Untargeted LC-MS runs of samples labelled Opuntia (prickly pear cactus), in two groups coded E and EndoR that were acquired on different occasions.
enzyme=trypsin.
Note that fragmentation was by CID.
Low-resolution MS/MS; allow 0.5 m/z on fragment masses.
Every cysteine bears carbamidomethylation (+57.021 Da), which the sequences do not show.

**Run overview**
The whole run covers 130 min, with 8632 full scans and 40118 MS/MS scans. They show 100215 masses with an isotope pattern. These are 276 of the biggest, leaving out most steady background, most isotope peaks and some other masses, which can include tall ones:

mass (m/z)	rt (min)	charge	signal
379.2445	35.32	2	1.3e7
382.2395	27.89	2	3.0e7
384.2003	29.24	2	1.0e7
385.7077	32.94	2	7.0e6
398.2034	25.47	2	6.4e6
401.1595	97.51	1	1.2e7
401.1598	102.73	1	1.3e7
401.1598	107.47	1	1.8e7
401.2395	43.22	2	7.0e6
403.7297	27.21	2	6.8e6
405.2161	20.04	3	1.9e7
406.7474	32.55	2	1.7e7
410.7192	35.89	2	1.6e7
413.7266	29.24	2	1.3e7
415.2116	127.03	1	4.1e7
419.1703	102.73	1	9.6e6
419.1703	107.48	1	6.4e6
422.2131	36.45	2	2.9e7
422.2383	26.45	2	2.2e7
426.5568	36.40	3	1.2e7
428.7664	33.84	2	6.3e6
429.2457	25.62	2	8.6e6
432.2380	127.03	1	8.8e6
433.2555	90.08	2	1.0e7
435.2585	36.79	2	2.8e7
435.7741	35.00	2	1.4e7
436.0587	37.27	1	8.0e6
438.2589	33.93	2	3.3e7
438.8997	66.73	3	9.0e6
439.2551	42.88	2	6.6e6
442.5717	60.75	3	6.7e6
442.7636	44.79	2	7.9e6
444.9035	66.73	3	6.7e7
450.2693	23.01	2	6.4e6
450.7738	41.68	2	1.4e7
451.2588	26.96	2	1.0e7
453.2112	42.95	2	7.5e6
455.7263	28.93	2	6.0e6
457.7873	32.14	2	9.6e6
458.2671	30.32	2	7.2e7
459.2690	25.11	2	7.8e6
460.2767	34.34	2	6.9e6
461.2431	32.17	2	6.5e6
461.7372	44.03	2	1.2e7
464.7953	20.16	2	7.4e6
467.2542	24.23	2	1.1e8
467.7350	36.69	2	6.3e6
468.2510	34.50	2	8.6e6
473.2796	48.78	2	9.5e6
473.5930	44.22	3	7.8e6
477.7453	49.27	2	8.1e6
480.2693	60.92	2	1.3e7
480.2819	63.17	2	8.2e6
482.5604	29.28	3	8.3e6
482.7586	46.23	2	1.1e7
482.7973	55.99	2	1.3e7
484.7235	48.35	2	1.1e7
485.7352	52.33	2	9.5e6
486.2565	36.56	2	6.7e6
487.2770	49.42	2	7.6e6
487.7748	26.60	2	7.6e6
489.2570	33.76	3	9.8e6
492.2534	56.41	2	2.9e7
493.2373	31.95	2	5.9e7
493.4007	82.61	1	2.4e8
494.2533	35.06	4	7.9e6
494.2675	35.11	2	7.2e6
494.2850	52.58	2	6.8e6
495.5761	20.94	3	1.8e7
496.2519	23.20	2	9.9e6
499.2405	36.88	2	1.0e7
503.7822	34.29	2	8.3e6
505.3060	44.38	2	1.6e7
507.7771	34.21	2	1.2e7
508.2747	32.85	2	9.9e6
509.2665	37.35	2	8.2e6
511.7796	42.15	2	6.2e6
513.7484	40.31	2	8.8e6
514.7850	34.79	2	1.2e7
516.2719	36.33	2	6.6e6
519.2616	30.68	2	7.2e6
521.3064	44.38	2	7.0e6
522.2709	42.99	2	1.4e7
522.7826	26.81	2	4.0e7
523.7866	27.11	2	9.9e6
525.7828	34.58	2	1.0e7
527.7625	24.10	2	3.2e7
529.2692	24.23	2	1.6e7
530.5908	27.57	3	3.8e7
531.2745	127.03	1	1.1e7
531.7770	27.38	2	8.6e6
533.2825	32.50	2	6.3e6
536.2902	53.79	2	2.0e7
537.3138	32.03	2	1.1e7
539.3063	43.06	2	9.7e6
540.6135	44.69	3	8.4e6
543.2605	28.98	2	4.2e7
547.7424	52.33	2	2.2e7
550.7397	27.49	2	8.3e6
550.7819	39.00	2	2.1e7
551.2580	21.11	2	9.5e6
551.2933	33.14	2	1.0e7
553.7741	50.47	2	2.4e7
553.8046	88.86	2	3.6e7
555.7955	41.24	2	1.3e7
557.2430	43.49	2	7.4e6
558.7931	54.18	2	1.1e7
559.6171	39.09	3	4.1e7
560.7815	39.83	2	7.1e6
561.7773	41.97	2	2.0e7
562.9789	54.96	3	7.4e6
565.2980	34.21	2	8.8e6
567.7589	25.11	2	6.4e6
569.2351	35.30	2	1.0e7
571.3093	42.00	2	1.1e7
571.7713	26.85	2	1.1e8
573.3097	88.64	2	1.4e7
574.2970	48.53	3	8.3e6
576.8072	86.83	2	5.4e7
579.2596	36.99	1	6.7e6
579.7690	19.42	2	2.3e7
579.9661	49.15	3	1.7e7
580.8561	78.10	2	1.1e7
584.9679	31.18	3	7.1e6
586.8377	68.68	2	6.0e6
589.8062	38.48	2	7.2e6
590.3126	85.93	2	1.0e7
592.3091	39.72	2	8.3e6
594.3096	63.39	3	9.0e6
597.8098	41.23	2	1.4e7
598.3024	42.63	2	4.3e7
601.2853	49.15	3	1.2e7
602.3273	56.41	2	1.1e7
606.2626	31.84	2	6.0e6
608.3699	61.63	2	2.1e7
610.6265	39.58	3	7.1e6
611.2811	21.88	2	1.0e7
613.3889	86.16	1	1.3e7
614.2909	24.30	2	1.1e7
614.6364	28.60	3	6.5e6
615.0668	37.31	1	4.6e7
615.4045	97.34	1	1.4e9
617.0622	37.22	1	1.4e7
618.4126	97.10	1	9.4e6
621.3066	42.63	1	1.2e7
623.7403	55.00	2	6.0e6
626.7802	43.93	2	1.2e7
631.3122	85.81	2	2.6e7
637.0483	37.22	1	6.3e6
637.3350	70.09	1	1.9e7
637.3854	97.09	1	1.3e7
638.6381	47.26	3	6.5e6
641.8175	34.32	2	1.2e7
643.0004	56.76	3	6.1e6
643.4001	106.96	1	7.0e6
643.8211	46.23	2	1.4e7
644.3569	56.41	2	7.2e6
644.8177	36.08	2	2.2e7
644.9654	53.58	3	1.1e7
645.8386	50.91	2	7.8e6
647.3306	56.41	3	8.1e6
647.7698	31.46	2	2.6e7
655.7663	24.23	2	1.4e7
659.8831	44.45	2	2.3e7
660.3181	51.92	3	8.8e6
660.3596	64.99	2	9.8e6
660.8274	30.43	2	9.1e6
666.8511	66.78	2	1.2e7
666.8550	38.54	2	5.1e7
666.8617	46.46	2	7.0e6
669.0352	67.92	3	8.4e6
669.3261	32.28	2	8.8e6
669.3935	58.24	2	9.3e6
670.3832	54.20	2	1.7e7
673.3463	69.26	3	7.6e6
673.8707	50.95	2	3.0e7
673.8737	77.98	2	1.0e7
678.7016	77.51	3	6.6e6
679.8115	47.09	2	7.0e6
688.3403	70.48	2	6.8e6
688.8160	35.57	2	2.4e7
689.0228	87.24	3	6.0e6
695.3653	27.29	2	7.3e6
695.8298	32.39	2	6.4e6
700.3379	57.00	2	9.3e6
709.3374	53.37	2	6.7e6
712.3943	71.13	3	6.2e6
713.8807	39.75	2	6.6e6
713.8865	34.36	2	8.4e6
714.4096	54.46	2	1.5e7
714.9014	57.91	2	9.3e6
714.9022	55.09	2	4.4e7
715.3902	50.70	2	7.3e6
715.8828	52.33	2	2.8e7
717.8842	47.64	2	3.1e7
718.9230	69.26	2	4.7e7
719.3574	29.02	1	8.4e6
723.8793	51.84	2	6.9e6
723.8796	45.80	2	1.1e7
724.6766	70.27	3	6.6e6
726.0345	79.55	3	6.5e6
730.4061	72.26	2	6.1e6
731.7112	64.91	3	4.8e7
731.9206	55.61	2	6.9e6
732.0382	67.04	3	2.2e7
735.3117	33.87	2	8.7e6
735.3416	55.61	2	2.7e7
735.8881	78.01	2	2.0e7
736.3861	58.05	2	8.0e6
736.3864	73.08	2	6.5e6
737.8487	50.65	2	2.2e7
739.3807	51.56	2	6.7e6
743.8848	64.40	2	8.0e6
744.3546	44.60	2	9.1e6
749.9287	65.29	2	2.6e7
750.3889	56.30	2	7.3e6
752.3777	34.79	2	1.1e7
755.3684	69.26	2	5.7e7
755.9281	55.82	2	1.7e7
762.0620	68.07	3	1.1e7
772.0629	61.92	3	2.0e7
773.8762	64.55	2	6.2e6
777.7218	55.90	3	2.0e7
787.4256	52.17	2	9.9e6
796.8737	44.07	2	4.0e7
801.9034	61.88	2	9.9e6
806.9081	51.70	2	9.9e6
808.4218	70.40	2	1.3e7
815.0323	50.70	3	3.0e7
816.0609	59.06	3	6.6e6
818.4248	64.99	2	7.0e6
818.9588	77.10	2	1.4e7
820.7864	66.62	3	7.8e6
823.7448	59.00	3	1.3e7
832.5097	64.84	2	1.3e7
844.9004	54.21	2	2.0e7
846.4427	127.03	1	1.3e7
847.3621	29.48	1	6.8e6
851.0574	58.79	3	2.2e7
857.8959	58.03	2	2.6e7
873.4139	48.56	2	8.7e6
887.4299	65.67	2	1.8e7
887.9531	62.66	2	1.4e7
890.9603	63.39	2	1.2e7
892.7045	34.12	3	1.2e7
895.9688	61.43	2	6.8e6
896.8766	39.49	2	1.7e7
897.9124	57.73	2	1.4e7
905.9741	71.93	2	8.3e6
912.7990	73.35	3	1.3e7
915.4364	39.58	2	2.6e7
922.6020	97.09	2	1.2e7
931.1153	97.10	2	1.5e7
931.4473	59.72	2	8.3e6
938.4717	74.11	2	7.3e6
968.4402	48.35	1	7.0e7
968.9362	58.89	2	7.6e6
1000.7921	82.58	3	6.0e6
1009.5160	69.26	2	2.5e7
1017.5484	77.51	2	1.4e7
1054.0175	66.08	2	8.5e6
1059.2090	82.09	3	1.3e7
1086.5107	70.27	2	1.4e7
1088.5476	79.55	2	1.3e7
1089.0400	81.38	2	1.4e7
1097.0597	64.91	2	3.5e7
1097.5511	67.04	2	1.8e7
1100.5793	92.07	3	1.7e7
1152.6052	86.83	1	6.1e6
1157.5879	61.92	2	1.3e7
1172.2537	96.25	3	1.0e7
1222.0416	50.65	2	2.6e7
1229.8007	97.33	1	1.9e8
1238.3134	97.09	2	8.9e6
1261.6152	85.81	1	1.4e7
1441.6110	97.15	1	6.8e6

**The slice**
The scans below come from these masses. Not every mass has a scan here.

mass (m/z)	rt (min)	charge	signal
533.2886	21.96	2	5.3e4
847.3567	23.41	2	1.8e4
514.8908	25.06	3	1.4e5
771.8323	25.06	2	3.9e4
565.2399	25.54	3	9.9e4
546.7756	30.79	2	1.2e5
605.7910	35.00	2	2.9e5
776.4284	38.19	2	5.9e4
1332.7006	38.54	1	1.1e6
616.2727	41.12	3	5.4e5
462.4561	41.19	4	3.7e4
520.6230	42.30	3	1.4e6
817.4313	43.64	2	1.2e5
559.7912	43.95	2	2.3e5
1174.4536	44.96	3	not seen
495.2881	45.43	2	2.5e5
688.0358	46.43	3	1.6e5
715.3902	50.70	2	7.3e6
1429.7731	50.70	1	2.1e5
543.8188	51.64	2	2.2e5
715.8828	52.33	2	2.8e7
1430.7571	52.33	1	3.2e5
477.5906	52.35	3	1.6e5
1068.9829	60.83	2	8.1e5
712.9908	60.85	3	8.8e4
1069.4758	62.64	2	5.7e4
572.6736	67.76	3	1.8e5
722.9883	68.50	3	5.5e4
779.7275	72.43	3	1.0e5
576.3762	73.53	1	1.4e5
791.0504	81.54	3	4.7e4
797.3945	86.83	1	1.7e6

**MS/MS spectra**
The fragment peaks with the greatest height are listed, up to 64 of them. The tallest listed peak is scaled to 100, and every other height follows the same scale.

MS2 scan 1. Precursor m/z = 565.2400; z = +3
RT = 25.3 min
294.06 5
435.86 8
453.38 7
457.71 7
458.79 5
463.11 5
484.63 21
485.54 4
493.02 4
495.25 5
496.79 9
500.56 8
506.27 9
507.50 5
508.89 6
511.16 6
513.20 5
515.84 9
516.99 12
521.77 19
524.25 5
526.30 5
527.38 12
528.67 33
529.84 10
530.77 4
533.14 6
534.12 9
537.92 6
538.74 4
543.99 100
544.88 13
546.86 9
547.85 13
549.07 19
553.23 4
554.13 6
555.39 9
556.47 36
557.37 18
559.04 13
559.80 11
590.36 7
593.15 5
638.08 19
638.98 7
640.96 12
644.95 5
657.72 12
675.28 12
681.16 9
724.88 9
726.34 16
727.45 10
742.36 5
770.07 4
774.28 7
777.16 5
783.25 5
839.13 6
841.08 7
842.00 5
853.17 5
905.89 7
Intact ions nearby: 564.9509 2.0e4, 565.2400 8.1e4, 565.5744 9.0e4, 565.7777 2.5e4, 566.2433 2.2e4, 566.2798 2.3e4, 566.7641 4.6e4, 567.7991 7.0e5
Peak identities: 528.67: y9++; 638.08: b5; 726.34: y12++; 559.04: precursor-H2O+++; 640.96: y5; 657.72: y11++; 527.38: b9++ or y13+++; 724.88: b6; 841.08: y7; 774.28: b13++; 638.98: b5 iso1; 508.89: b4; 554.13: y4; 593.15: y10++; 853.17: b7; 770.07: y6
Candidate peptides: {"(+42.01)-AEHEESKAESMM(+15.99)EK": "60%", "(+42.01)-AEHEESKAESM(+15.99)MEK": "40%"}

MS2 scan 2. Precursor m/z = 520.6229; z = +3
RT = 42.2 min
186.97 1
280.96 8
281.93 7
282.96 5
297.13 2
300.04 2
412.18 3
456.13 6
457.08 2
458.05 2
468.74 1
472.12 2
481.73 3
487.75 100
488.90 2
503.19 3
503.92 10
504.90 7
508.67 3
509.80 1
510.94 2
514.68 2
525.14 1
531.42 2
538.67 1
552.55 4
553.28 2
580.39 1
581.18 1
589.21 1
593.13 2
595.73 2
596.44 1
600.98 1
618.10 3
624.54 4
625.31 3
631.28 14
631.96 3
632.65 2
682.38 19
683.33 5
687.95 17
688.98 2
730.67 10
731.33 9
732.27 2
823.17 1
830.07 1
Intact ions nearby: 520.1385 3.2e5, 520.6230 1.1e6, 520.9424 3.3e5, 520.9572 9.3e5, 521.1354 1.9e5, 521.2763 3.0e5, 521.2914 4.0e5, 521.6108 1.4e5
Peak identities: 487.75: y13+++; 682.38: y12++; 730.67: y13++; 456.13: y4; 412.18: y7++; 514.68: precursor-H2O+++; 457.08: y4 iso1
Candidate peptides: {"VPDAQIITEHPAIR": "99%"}

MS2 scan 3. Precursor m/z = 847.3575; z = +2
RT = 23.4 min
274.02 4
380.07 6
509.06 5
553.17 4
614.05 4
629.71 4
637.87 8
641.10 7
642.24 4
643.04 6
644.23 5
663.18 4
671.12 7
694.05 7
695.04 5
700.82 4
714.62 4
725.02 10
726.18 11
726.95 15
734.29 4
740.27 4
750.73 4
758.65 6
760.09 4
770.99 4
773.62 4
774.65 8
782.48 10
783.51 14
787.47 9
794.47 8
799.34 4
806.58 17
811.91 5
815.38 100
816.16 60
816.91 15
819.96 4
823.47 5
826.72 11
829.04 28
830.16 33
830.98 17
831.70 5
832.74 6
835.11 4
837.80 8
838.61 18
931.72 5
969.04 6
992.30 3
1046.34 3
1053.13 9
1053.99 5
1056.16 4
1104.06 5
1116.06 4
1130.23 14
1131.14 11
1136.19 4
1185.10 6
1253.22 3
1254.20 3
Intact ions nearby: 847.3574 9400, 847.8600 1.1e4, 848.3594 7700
Peak identities: 726.18: y12++; 725.02: b6; 1053.13: b9; 637.87: b5; 641.10: y5; 380.07: b3; 509.06: b4; 1053.99: b9 iso1; 1056.16: y9; 835.11: b7-H2O; 642.24: y5 iso1
Candidate peptides: {"(+42.01)-AEHEESKAESM(+15.99)MEK": "65%", "(+42.01)-AEHEESKAESMM(+15.99)EK": "30%"}

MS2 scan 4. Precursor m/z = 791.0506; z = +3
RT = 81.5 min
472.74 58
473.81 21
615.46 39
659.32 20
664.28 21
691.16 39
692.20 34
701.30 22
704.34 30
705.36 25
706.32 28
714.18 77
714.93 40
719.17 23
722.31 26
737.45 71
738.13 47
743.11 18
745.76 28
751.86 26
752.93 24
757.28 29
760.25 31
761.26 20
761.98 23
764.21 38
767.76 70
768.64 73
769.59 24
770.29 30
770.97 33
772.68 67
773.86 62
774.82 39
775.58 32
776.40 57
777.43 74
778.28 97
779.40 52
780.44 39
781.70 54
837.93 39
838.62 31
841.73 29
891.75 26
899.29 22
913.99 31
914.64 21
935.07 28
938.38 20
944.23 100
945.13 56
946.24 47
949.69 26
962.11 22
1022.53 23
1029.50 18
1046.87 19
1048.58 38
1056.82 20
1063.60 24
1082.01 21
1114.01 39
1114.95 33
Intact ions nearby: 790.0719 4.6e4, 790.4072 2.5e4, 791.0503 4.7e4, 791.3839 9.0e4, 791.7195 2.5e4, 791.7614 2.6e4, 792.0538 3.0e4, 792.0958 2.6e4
Peak identities: 944.23: y8; 945.13: y8 iso1; 745.76: y13++; 1063.60: b19++; 664.28: y12++
Candidate peptides: {"EYAPSFSVYVGNLPWNVDSAR": "60%", "something unlisted": "40%"}

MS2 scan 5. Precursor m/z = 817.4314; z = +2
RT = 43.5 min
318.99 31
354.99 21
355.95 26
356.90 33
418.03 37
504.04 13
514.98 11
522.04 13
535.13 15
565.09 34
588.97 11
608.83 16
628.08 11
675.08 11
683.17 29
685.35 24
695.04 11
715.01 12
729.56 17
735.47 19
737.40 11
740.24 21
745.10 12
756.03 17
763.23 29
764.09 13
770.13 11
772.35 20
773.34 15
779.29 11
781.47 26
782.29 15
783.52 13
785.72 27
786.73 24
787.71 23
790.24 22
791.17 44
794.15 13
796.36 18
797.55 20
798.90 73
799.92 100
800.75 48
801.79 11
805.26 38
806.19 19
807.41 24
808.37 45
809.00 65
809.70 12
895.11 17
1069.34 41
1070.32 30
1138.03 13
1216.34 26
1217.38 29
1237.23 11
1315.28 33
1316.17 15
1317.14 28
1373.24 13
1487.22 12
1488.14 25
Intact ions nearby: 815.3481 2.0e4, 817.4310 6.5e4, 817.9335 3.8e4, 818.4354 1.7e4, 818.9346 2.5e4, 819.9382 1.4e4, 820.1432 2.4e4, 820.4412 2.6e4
Peak identities: 1069.34: b9; 418.03: y4; 565.09: y5; 1315.28: b11; 318.99: y3; 1070.32: b9 iso1; 1216.34: b10; 790.24: y7-H2O; 354.99: a3; 895.11: y8; 608.83: b10++; 1316.17: b11 iso1
Candidate peptides: {"RLLLNESNEFVGDK": "95%"}

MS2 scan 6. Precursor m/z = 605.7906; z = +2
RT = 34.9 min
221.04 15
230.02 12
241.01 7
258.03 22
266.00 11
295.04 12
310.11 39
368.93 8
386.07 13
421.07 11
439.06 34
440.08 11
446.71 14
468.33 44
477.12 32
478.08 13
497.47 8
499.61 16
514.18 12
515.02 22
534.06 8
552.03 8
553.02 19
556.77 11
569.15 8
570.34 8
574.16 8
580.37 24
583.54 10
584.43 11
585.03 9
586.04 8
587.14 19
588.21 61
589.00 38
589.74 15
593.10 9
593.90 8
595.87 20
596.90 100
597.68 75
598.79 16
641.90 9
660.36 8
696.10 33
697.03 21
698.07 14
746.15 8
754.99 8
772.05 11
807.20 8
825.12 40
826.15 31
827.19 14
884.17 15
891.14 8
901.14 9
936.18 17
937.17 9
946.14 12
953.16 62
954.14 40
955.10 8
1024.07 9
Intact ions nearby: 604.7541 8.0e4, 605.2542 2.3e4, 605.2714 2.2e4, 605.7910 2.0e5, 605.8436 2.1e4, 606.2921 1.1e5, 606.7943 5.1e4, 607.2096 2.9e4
Peak identities: 596.90: precursor-H2O++; 953.16: y8; 825.12: y7; 954.14: y8 iso1; 310.11: y2; 439.06: y3; 696.10: y6; 477.12: y8++; 258.03: b2; 515.02: b4; 884.17: b8-NH3; 386.07: b3; 230.02: a2; 772.05: b7; 421.07: y3-H2O; 440.08: y3 iso1; 585.03: b5-NH3; 901.14: b8; 534.06: y4-H2O; 552.03: y4; 807.20: y7-H2O; 574.16: a5; 368.93: b3-NH3; 754.99: b7-NH3; 241.01: b2-NH3
Candidate peptides: {"WAQESGIEYK": "99%"}

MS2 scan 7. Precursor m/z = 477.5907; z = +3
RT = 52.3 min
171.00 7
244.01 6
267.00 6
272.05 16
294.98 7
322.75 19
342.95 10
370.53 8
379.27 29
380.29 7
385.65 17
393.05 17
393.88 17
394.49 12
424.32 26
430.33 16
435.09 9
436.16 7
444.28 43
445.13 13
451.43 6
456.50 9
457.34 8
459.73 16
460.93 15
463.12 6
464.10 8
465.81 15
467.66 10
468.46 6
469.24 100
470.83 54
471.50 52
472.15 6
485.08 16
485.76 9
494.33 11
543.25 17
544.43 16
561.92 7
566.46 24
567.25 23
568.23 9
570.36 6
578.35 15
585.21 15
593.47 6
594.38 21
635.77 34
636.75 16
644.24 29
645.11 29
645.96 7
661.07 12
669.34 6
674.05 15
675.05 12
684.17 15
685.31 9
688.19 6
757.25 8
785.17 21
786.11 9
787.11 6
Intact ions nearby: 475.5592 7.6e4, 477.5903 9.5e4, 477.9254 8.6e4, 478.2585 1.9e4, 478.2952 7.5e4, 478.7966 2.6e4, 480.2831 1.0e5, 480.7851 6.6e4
Peak identities: 471.50: precursor-H2O+++; 444.28: y4; 635.77: y12-H2O++; 644.24: y6; 379.27: y7++; 594.38: b12++; 322.75: y6++; 543.25: y5; 674.05: b7; 445.13: y4 iso1; 494.33: b10++; 342.95: y3; 757.25: y7; 244.01: y2; 570.36: y11-H2O++
Candidate peptides: {"AAMEN(+0.98)GVLTVTVPK": "90%"}

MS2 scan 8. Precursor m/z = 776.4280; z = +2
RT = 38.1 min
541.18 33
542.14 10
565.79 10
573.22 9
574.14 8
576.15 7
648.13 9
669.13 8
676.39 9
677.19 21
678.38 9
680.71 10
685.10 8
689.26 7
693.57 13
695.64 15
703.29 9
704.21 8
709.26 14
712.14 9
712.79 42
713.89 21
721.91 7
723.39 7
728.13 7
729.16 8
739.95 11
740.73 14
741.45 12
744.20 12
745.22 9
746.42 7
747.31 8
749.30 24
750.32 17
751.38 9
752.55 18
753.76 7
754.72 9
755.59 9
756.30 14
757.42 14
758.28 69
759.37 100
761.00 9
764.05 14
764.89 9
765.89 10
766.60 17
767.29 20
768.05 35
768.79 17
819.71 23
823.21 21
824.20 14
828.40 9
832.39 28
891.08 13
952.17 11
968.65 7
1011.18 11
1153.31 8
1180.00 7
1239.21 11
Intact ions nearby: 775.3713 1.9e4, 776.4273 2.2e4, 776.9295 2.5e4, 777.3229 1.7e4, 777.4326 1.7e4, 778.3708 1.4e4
Peak identities: 541.18: y5; 749.30: y8-NH3; 823.21: y9; 767.29: precursor-H2O++; 740.73: y15++; 709.26: y7; 824.20: y9 iso1; 1011.18: b11; 542.14: y5 iso1; 573.22: a6; 712.14: b7-NH3; 729.16: b7
Candidate peptides: {"AQISSNQGGPAPALIK": "99%"}

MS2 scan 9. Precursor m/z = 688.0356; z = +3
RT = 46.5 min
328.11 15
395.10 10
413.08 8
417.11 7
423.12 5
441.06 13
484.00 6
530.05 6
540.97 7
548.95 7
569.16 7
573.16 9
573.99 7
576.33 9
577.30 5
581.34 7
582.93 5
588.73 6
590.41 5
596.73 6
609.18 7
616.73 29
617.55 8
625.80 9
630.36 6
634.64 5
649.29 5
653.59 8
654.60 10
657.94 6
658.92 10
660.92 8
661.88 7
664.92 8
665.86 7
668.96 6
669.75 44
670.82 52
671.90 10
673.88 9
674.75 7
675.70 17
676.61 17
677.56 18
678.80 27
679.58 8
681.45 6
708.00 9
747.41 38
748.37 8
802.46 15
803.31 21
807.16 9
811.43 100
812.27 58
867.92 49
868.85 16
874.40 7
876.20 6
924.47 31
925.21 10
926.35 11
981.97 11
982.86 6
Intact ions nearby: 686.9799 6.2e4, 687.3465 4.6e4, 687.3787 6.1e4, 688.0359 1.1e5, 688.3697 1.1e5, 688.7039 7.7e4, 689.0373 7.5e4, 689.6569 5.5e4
Peak identities: 811.43: y14++; 867.92: y15++; 669.75: b12++; 747.41: y13++; 924.47: y16++; 616.73: y16+++ or y11-H2O++; 802.46: b14++ or y14-H2O++; 328.11: b3; 441.06: b4; 981.97: y17++; 576.33: y10++; 625.80: y11++; 673.88: y12-H2O++; 569.16: b5; 423.12: b4-H2O
Candidate peptides: {"VDLIQENVAINQHEAIQK": "99%"}

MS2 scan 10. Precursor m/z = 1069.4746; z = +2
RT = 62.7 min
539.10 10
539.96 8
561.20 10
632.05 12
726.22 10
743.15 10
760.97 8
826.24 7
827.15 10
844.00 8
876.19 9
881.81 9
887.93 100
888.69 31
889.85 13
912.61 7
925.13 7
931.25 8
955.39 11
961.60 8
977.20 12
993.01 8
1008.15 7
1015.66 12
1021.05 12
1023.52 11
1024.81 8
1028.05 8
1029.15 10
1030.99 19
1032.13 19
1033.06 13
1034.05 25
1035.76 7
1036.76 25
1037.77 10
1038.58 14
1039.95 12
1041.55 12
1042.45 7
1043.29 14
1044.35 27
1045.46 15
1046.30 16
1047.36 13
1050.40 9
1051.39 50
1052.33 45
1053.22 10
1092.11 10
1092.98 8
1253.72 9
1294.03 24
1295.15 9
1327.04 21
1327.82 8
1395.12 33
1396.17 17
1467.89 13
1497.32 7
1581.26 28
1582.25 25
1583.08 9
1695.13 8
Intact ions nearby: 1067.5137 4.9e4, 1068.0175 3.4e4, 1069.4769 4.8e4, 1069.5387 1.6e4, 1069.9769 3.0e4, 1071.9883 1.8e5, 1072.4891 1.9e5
Peak identities: 1395.12: y13; 1581.26: y14; 1582.25: y14 iso1; 1294.03: y12; 1396.17: y13 iso1; 1046.30: b9; 1047.36: b9 iso1; 977.20: y9; 632.05: y6; 1092.11: y10; 743.15: b6; 539.10: b5-H2O; 1029.15: b9-NH3; 827.15: b7-NH3; 876.19: y8; 1295.15: y12 iso1; 1028.05: b9-H2O; 1092.98: y10 iso1; 931.25: b8; 844.00: b7; 760.97: y7; 826.24: b7-H2O
Candidate peptides: {"DNLTLWTSDN(+0.98)TDEAGDEIK": "95%"}

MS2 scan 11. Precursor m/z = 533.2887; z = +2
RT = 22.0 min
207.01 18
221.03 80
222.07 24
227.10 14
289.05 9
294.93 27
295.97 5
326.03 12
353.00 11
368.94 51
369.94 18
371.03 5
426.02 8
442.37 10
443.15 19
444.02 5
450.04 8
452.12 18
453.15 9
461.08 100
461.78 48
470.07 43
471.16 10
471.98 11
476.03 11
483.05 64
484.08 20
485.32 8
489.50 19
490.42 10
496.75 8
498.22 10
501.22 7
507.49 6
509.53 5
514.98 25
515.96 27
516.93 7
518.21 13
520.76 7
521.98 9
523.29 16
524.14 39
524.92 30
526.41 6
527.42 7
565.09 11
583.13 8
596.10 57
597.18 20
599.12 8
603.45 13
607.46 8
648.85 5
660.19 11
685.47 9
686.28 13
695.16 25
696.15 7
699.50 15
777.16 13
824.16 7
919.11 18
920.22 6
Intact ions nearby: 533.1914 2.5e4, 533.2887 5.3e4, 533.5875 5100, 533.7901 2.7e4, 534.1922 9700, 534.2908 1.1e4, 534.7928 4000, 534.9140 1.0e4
Peak identities: 461.08: y9++; 483.05: y5; 596.10: y6; 470.07: b5; 524.14: precursor-H2O++; 695.16: y7; 597.18: y6 iso1; 484.08: y5 iso1; 919.11: b10; 777.16: b8; 565.09: b6-H2O; 353.00: b4-H2O; 471.16: b5 iso1; 289.05: y3; 583.13: b6; 426.02: y4; 696.15: y7 iso1; 824.16: y8; 920.22: b10 iso1
Candidate peptides: {"SGPEVLGHAAK": "99%"}

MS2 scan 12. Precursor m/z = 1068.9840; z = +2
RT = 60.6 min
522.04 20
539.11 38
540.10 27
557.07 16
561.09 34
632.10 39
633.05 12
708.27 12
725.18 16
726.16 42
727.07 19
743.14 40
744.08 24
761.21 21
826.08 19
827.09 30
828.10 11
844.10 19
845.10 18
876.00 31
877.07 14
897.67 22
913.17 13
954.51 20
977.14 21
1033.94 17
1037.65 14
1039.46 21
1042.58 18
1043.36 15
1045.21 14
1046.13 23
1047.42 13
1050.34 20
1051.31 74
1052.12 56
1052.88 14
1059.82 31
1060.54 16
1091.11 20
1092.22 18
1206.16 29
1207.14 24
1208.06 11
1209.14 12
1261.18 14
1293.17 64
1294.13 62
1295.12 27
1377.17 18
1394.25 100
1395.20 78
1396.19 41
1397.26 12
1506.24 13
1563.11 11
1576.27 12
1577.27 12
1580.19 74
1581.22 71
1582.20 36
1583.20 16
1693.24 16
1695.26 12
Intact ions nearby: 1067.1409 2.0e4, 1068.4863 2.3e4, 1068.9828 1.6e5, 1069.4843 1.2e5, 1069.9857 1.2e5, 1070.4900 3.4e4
Relative to scan 10, this peptide measures about 0.98 Da lighter. Recurring here: that scan's b6, b7, b9, y6, y7, y8 and y9.
Peak identities: 1394.25: y13; 1395.20: y13 iso1; 1580.19: y14; 1581.22: y14 iso1; 1293.17: y12; 1294.13: y12 iso1; 726.16: b6-NH3; 743.14: b6; 632.10: y6; 539.11: b5-H2O; 561.09: y5; 876.00: y8; 1059.82: precursor-H2O++; 827.09: b7-NH3; 1206.16: y11; 1207.14: y11 iso1; 744.08: b6 iso1; 1046.13: b9; 897.67: y16++; 761.21: y7; 977.14: y9; 1091.11: y10; 826.08: b7-H2O; 844.10: b7; 727.07: b6-NH3 iso1; 1377.17: y13-NH3; 1092.22: y10 iso1; 725.18: b6-H2O; 557.07: b5; 1261.18: b11; 877.07: y8 iso1; 913.17: b8-H2O; 1576.27: b14; 1577.27: b14 iso1; 633.05: y6 iso1; 828.10: b7-NH3 iso1
Candidate peptides: {"DNLTLWTSDNTDEAGDEIK": "99%"}

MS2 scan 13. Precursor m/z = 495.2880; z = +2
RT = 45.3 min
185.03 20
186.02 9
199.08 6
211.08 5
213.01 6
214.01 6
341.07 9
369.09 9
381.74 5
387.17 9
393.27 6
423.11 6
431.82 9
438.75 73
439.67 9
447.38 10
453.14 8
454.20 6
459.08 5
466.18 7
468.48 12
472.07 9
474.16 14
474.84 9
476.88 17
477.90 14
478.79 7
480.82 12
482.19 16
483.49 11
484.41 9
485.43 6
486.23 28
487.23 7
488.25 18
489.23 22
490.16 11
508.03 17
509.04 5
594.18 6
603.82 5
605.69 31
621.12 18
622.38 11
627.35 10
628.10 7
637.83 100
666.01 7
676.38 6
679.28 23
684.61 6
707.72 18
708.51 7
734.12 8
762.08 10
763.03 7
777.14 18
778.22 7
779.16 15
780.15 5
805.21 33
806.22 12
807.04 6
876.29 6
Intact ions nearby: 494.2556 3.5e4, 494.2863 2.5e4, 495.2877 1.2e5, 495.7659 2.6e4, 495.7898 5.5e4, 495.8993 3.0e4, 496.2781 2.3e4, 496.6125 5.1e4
Peak identities: 438.75: y8++; 805.21: y7; 486.23: precursor-H2O++; 185.03: b2; 621.12: y5; 508.03: y4; 482.19: b5; 806.22: y7 iso1; 341.07: a4; 369.09: b4; 734.12: y6; 876.29: y8; 509.04: y4 iso1
Candidate peptides: {"LAALLMETK": "98%"}

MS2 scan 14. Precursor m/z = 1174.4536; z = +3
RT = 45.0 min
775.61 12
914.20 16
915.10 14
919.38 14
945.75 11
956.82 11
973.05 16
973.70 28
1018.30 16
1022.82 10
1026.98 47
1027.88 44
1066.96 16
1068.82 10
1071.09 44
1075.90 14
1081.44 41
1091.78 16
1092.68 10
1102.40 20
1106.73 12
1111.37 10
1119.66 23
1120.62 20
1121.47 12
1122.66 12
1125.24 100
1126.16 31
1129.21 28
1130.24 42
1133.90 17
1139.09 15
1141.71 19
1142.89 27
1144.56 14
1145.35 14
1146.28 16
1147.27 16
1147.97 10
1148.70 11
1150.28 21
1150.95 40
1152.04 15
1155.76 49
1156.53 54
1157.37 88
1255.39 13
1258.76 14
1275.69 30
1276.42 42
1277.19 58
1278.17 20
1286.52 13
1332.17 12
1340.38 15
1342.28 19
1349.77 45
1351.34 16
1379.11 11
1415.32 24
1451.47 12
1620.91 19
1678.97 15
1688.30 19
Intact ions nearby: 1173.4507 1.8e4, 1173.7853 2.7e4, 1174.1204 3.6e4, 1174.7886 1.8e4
Peak identities: 1157.37: b22++; 1277.19: b24-H2O++; 1147.97: b22-H2O++
Candidate peptides: {"SPEESSDSSSSIGESSENEEEEEEDDAVSCQR selected as M+1": "50%", "something unlisted": "50%"}

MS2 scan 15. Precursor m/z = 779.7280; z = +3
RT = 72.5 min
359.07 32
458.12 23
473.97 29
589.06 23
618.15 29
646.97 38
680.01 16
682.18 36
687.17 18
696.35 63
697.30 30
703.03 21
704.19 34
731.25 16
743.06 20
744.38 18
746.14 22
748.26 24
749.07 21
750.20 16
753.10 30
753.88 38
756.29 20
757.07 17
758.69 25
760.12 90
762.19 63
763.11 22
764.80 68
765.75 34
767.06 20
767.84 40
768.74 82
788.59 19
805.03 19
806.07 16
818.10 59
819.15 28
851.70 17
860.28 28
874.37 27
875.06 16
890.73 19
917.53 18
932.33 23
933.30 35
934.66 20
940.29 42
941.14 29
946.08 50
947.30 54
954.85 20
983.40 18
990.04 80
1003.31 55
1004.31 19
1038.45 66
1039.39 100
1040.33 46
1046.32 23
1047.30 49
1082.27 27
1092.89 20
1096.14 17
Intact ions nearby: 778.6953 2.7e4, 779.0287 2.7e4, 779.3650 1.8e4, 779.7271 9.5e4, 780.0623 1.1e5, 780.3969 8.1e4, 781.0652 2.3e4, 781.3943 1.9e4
Peak identities: 760.12: b13++; 990.04: b17++; 696.35: b12++; 818.10: y7; 946.08: y8; 940.29: b16++; 646.97: b11++; 359.07: y3; 618.15: b5; 819.15: y7 iso1; 860.28: y15++; 1082.27: b19++; 589.06: y5; 458.12: y4; 1046.32: b18++; 703.03: y6; 687.17: b12-H2O++ or a6; 875.06: b15++
Candidate peptides: {"GYFIHPTIFTDVQDNMVIAR": "99%"}

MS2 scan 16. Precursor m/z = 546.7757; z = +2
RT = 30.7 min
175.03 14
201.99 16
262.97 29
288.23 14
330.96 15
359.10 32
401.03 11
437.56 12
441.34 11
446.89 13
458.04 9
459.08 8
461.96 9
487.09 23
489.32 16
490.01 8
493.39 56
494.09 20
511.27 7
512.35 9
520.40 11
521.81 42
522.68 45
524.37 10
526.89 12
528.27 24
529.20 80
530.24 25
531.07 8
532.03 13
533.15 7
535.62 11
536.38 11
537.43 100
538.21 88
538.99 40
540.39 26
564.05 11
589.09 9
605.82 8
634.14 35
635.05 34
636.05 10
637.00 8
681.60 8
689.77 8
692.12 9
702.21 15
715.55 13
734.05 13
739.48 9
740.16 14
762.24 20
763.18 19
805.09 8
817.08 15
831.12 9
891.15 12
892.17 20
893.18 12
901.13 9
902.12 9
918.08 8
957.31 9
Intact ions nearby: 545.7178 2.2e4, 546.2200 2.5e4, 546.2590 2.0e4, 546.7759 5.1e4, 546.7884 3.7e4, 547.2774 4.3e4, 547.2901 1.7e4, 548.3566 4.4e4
Peak identities: 537.43: precursor-H2O++; 634.14: y5; 359.10: y3; 487.09: y4; 762.24: y6; 201.99: b2; 330.96: b3; 175.03: y1; 589.09: b5-NH3; 490.01: y8++
Candidate peptides: {"NSEQFQALR": "99%"}

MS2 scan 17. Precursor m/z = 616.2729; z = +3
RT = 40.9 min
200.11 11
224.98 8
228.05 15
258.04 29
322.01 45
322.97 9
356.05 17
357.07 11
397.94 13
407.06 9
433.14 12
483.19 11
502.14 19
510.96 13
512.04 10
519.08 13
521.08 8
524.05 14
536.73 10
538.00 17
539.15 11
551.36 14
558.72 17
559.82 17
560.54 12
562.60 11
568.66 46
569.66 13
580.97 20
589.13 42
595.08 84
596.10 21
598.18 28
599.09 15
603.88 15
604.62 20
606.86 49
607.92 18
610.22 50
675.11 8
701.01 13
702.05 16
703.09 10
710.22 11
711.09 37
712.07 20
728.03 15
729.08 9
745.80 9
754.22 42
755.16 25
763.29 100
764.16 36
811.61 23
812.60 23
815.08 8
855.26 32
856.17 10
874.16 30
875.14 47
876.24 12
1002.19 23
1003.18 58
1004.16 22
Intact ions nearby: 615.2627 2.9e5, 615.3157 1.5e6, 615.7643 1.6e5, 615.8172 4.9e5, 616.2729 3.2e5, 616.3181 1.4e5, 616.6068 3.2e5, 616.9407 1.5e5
Peak identities: 763.29: b14++; 610.22: precursor-H2O+++; 568.66: y10++; 322.01: y2; 754.22: b14-H2O++; 711.09: b6; 855.26: y15++; 811.61: y14++; 712.07: b6 iso1; 580.97: y5; 356.05: b6++; 728.03: y6; 519.08: y9++; 710.22: y6-H2O; 224.98: b2
Candidate peptides: {"HSLEEDVATHFSGDM(+15.99)R": "99%"}

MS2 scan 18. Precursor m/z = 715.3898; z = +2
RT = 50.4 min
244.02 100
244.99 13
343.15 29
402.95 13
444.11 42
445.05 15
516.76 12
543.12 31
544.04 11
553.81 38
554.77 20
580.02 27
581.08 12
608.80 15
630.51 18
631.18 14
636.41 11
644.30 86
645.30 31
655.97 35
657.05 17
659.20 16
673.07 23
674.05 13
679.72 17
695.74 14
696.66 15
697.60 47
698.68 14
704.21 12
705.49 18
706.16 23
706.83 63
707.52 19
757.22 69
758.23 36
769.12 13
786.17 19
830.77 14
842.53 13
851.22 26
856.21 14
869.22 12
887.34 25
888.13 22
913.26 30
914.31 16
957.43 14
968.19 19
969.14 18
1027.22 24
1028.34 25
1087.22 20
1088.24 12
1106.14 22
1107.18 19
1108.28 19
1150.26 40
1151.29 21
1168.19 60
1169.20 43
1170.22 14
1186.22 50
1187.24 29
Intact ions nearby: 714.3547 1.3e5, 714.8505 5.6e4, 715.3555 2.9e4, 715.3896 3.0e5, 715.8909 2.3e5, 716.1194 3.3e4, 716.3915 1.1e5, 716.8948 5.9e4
Against scan 7, this peptide measures about 0.99 Da lighter. The peaks in common include that scan's y2, y3, y4, y5 and y7.
Peak identities: 244.02: y2; 644.30: y6 or y12++; 757.22: y7; 1186.22: b12; 444.11: y4; 758.23: y7 iso1; 543.12: y5; 913.26: y9; 343.15: y3; 1187.24: b12 iso1; 887.34: b9; 1027.22: y10; 673.07: b7; 706.16: precursor-H2O++; 1087.22: b11; 786.17: b8; 968.19: b10-H2O; 679.72: y13++; 914.31: y9 iso1; 445.05: y4 iso1; 856.21: y8; 402.95: b4; 674.05: b7 iso1; 769.12: b8-NH3; 1088.24: b11 iso1; 869.22: b9-H2O; 516.76: b5; 544.04: y5 iso1
Candidate peptides: {"AAMENGVLTVTVPK": "99%"}

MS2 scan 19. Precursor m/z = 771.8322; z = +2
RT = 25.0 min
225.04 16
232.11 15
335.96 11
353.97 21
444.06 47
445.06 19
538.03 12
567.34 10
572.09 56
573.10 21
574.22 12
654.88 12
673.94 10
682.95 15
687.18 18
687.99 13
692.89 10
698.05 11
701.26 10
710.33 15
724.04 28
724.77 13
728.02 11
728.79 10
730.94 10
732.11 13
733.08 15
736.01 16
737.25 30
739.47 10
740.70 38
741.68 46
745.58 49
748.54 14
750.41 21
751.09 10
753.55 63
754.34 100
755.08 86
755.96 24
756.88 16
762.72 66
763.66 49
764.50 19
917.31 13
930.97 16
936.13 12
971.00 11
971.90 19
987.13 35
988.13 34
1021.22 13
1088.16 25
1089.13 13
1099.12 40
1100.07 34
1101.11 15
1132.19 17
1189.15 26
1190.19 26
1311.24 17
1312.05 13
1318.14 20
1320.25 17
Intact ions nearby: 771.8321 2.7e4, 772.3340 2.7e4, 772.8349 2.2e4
Peak identities: 762.72: precursor-H2O++; 572.09: y6; 444.06: y4; 1099.12: b11; 987.13: y10; 1100.07: b11 iso1; 1189.15: y12; 1088.16: y11; 353.97: b3; 573.10: y6 iso1; 1318.14: y13; 445.06: y4 iso1; 687.18: y7; 1311.24: b13; 225.04: b2; 232.11: y2; 1312.05: b13 iso1; 1089.13: y11 iso1; 538.03: b5-H2O; 971.00: b9; 728.02: y14++
Candidate peptides: {"SHETTGGWDGAPDGR": "99%"}

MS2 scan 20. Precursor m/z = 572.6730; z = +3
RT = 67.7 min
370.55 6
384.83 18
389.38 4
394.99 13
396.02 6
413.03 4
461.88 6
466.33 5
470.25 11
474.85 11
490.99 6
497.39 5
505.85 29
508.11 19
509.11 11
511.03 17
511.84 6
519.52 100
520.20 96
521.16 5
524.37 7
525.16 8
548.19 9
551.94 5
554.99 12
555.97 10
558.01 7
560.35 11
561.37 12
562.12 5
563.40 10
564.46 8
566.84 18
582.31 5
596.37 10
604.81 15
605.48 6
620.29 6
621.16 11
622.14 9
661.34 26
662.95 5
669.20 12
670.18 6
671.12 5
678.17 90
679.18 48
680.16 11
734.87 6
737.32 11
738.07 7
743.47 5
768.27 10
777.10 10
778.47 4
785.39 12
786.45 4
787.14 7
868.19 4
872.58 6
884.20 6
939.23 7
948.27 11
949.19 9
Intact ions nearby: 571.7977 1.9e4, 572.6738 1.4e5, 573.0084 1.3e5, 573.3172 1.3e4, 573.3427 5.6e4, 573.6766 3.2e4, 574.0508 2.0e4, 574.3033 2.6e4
Peak identities: 519.52: b10++; 678.17: y6; 679.18: y6 iso1; 661.34: b13++; 508.11: y4; 384.83: b7++; 604.81: b12++; 394.99: y3; 669.20: b6; 785.39: b15++ or y15-H2O++; 470.25: b9++; 948.27: y9; 621.16: y5; 474.85: y9++; 768.27: b7; 548.19: b11++; 949.19: y9 iso1; 939.23: b9; 670.18: b6 iso1; 734.87: b14++; 413.03: b8++
Candidate peptides: {"KLADQLVGNVGLIFTK": "99%"}

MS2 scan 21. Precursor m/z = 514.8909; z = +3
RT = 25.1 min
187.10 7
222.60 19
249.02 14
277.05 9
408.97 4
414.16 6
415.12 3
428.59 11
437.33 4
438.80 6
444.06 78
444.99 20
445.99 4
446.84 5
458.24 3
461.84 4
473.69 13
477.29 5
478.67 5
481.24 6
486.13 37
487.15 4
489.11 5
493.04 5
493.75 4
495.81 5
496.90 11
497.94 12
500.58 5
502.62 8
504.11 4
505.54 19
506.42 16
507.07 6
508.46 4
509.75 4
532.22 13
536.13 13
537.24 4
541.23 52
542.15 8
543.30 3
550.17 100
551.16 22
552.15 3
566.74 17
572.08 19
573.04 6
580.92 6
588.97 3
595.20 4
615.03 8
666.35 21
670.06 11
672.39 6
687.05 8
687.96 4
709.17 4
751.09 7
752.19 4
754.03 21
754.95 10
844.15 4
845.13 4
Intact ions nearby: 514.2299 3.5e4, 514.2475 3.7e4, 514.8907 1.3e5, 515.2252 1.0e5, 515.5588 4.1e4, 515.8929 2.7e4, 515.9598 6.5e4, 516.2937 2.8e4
Same neutral mass as scan 19, at another charge and at about the same time. The peaks in common include that scan's y4, y6 and y7.
Peak identities: 550.17: b11++; 444.06: y4; 541.23: b11-H2O++; 486.13: b9++; 444.99: y4 iso1; 572.08: y6; 222.60: y4++; 505.54: b10-H2O++; 670.06: b7; 687.05: y7; 573.04: y6 iso1; 687.96: y7 iso1
Candidate peptides: {"SHETTGGWDGAPDGR": "60%", "something unlisted": "40%"}

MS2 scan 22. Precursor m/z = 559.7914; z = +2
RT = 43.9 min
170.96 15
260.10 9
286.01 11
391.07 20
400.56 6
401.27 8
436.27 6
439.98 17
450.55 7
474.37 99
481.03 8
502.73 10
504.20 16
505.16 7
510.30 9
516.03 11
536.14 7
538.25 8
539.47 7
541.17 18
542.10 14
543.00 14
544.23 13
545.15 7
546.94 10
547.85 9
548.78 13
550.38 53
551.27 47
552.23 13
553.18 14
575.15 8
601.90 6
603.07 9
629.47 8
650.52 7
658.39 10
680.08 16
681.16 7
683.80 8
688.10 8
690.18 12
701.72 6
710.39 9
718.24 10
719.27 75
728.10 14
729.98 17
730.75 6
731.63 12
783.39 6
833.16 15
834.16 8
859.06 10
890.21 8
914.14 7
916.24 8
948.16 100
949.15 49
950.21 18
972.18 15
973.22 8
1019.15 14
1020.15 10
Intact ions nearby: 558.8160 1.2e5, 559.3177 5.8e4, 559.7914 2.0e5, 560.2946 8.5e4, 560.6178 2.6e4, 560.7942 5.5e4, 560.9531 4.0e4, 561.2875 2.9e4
Peak identities: 948.16: y8; 474.37: y8++; 550.38: precursor-H2O++; 949.15: y8 iso1; 391.07: y3; 504.20: y4; 170.96: b2; 833.16: y7; 972.18: b9; 1019.15: y9; 728.10: b7; 516.03: b5; 286.01: b3; 859.06: b8; 1020.15: y9 iso1; 718.24: y6; 260.10: y2; 603.07: y5; 510.30: y9++; 973.22: b9 iso1; 834.16: y7 iso1; 505.16: y4 iso1
Candidate peptides: {"VADDDVIMIK": "85%", "VADDDVLMIK": "15%"}

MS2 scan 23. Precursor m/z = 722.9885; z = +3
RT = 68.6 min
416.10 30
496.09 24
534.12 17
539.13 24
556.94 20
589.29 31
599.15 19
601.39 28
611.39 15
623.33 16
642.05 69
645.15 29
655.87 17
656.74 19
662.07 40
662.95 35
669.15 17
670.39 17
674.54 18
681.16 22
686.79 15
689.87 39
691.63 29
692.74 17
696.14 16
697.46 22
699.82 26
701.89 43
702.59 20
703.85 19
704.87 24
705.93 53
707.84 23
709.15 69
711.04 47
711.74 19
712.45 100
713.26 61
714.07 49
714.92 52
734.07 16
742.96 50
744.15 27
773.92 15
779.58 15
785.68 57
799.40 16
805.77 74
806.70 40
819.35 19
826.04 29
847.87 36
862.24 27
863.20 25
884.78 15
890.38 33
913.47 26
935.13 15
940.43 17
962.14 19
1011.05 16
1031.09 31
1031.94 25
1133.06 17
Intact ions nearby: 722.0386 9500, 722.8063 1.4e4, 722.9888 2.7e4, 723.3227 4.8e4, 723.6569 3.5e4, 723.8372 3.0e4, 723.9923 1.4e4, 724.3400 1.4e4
Peak identities: 805.77: y14++; 711.04: b12++; 701.89: b12-H2O++; 662.07: y12++; 589.29: b10++; 862.24: y8 or y15++; 496.09: y9++; 1011.05: b18++
Candidate peptides: {"DNLTLWTSDMQDDGADEIK": "70%", "something unlisted": "30%"}

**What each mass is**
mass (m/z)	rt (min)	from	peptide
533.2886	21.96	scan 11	SGPEVLGHAAK
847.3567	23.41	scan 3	(+42.01)-AEHEESKAESM(+15.99)MEK (site uncertain)
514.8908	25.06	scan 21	SHETTGGWDGAPDGR (uncertain)
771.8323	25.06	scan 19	SHETTGGWDGAPDGR
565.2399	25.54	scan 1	(+42.01)-AEHEESKAESMM(+15.99)EK (site uncertain)
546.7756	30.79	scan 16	NSEQFQALR
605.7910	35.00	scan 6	WAQESGIEYK
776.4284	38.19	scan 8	AQISSNQGGPAPALIK
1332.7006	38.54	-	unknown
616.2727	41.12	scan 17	HSLEEDVATHFSGDM(+15.99)R
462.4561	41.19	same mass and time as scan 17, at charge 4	HSLEEDVATHFSGDM(+15.99)R
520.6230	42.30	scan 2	VPDAQIITEHPAIR
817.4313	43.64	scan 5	RLLLNESNEFVGDK
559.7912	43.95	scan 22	VADDDVIMIK
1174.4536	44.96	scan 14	SPEESSDSSSSIGESSENEEEEEEDDAVSCQR selected as M+1 (uncertain)
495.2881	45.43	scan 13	LAALLMETK
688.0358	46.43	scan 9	VDLIQENVAINQHEAIQK
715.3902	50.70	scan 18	AAMENGVLTVTVPK
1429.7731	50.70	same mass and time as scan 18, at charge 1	AAMENGVLTVTVPK
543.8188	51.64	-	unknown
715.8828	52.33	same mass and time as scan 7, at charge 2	AAMEN(+0.98)GVLTVTVPK
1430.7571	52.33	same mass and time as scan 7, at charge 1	AAMEN(+0.98)GVLTVTVPK
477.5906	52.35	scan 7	AAMEN(+0.98)GVLTVTVPK
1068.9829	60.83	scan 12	DNLTLWTSDNTDEAGDEIK
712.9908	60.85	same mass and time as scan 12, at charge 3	DNLTLWTSDNTDEAGDEIK
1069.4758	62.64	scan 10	DNLTLWTSDN(+0.98)TDEAGDEIK
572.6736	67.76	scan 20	KLADQLVGNVGLIFTK
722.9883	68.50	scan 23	DNLTLWTSDMQDDGADEIK (uncertain)
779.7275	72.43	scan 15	GYFIHPTIFTDVQDNMVIAR
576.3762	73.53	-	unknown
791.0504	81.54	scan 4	EYAPSFSVYVGNLPWNVDSAR (uncertain)
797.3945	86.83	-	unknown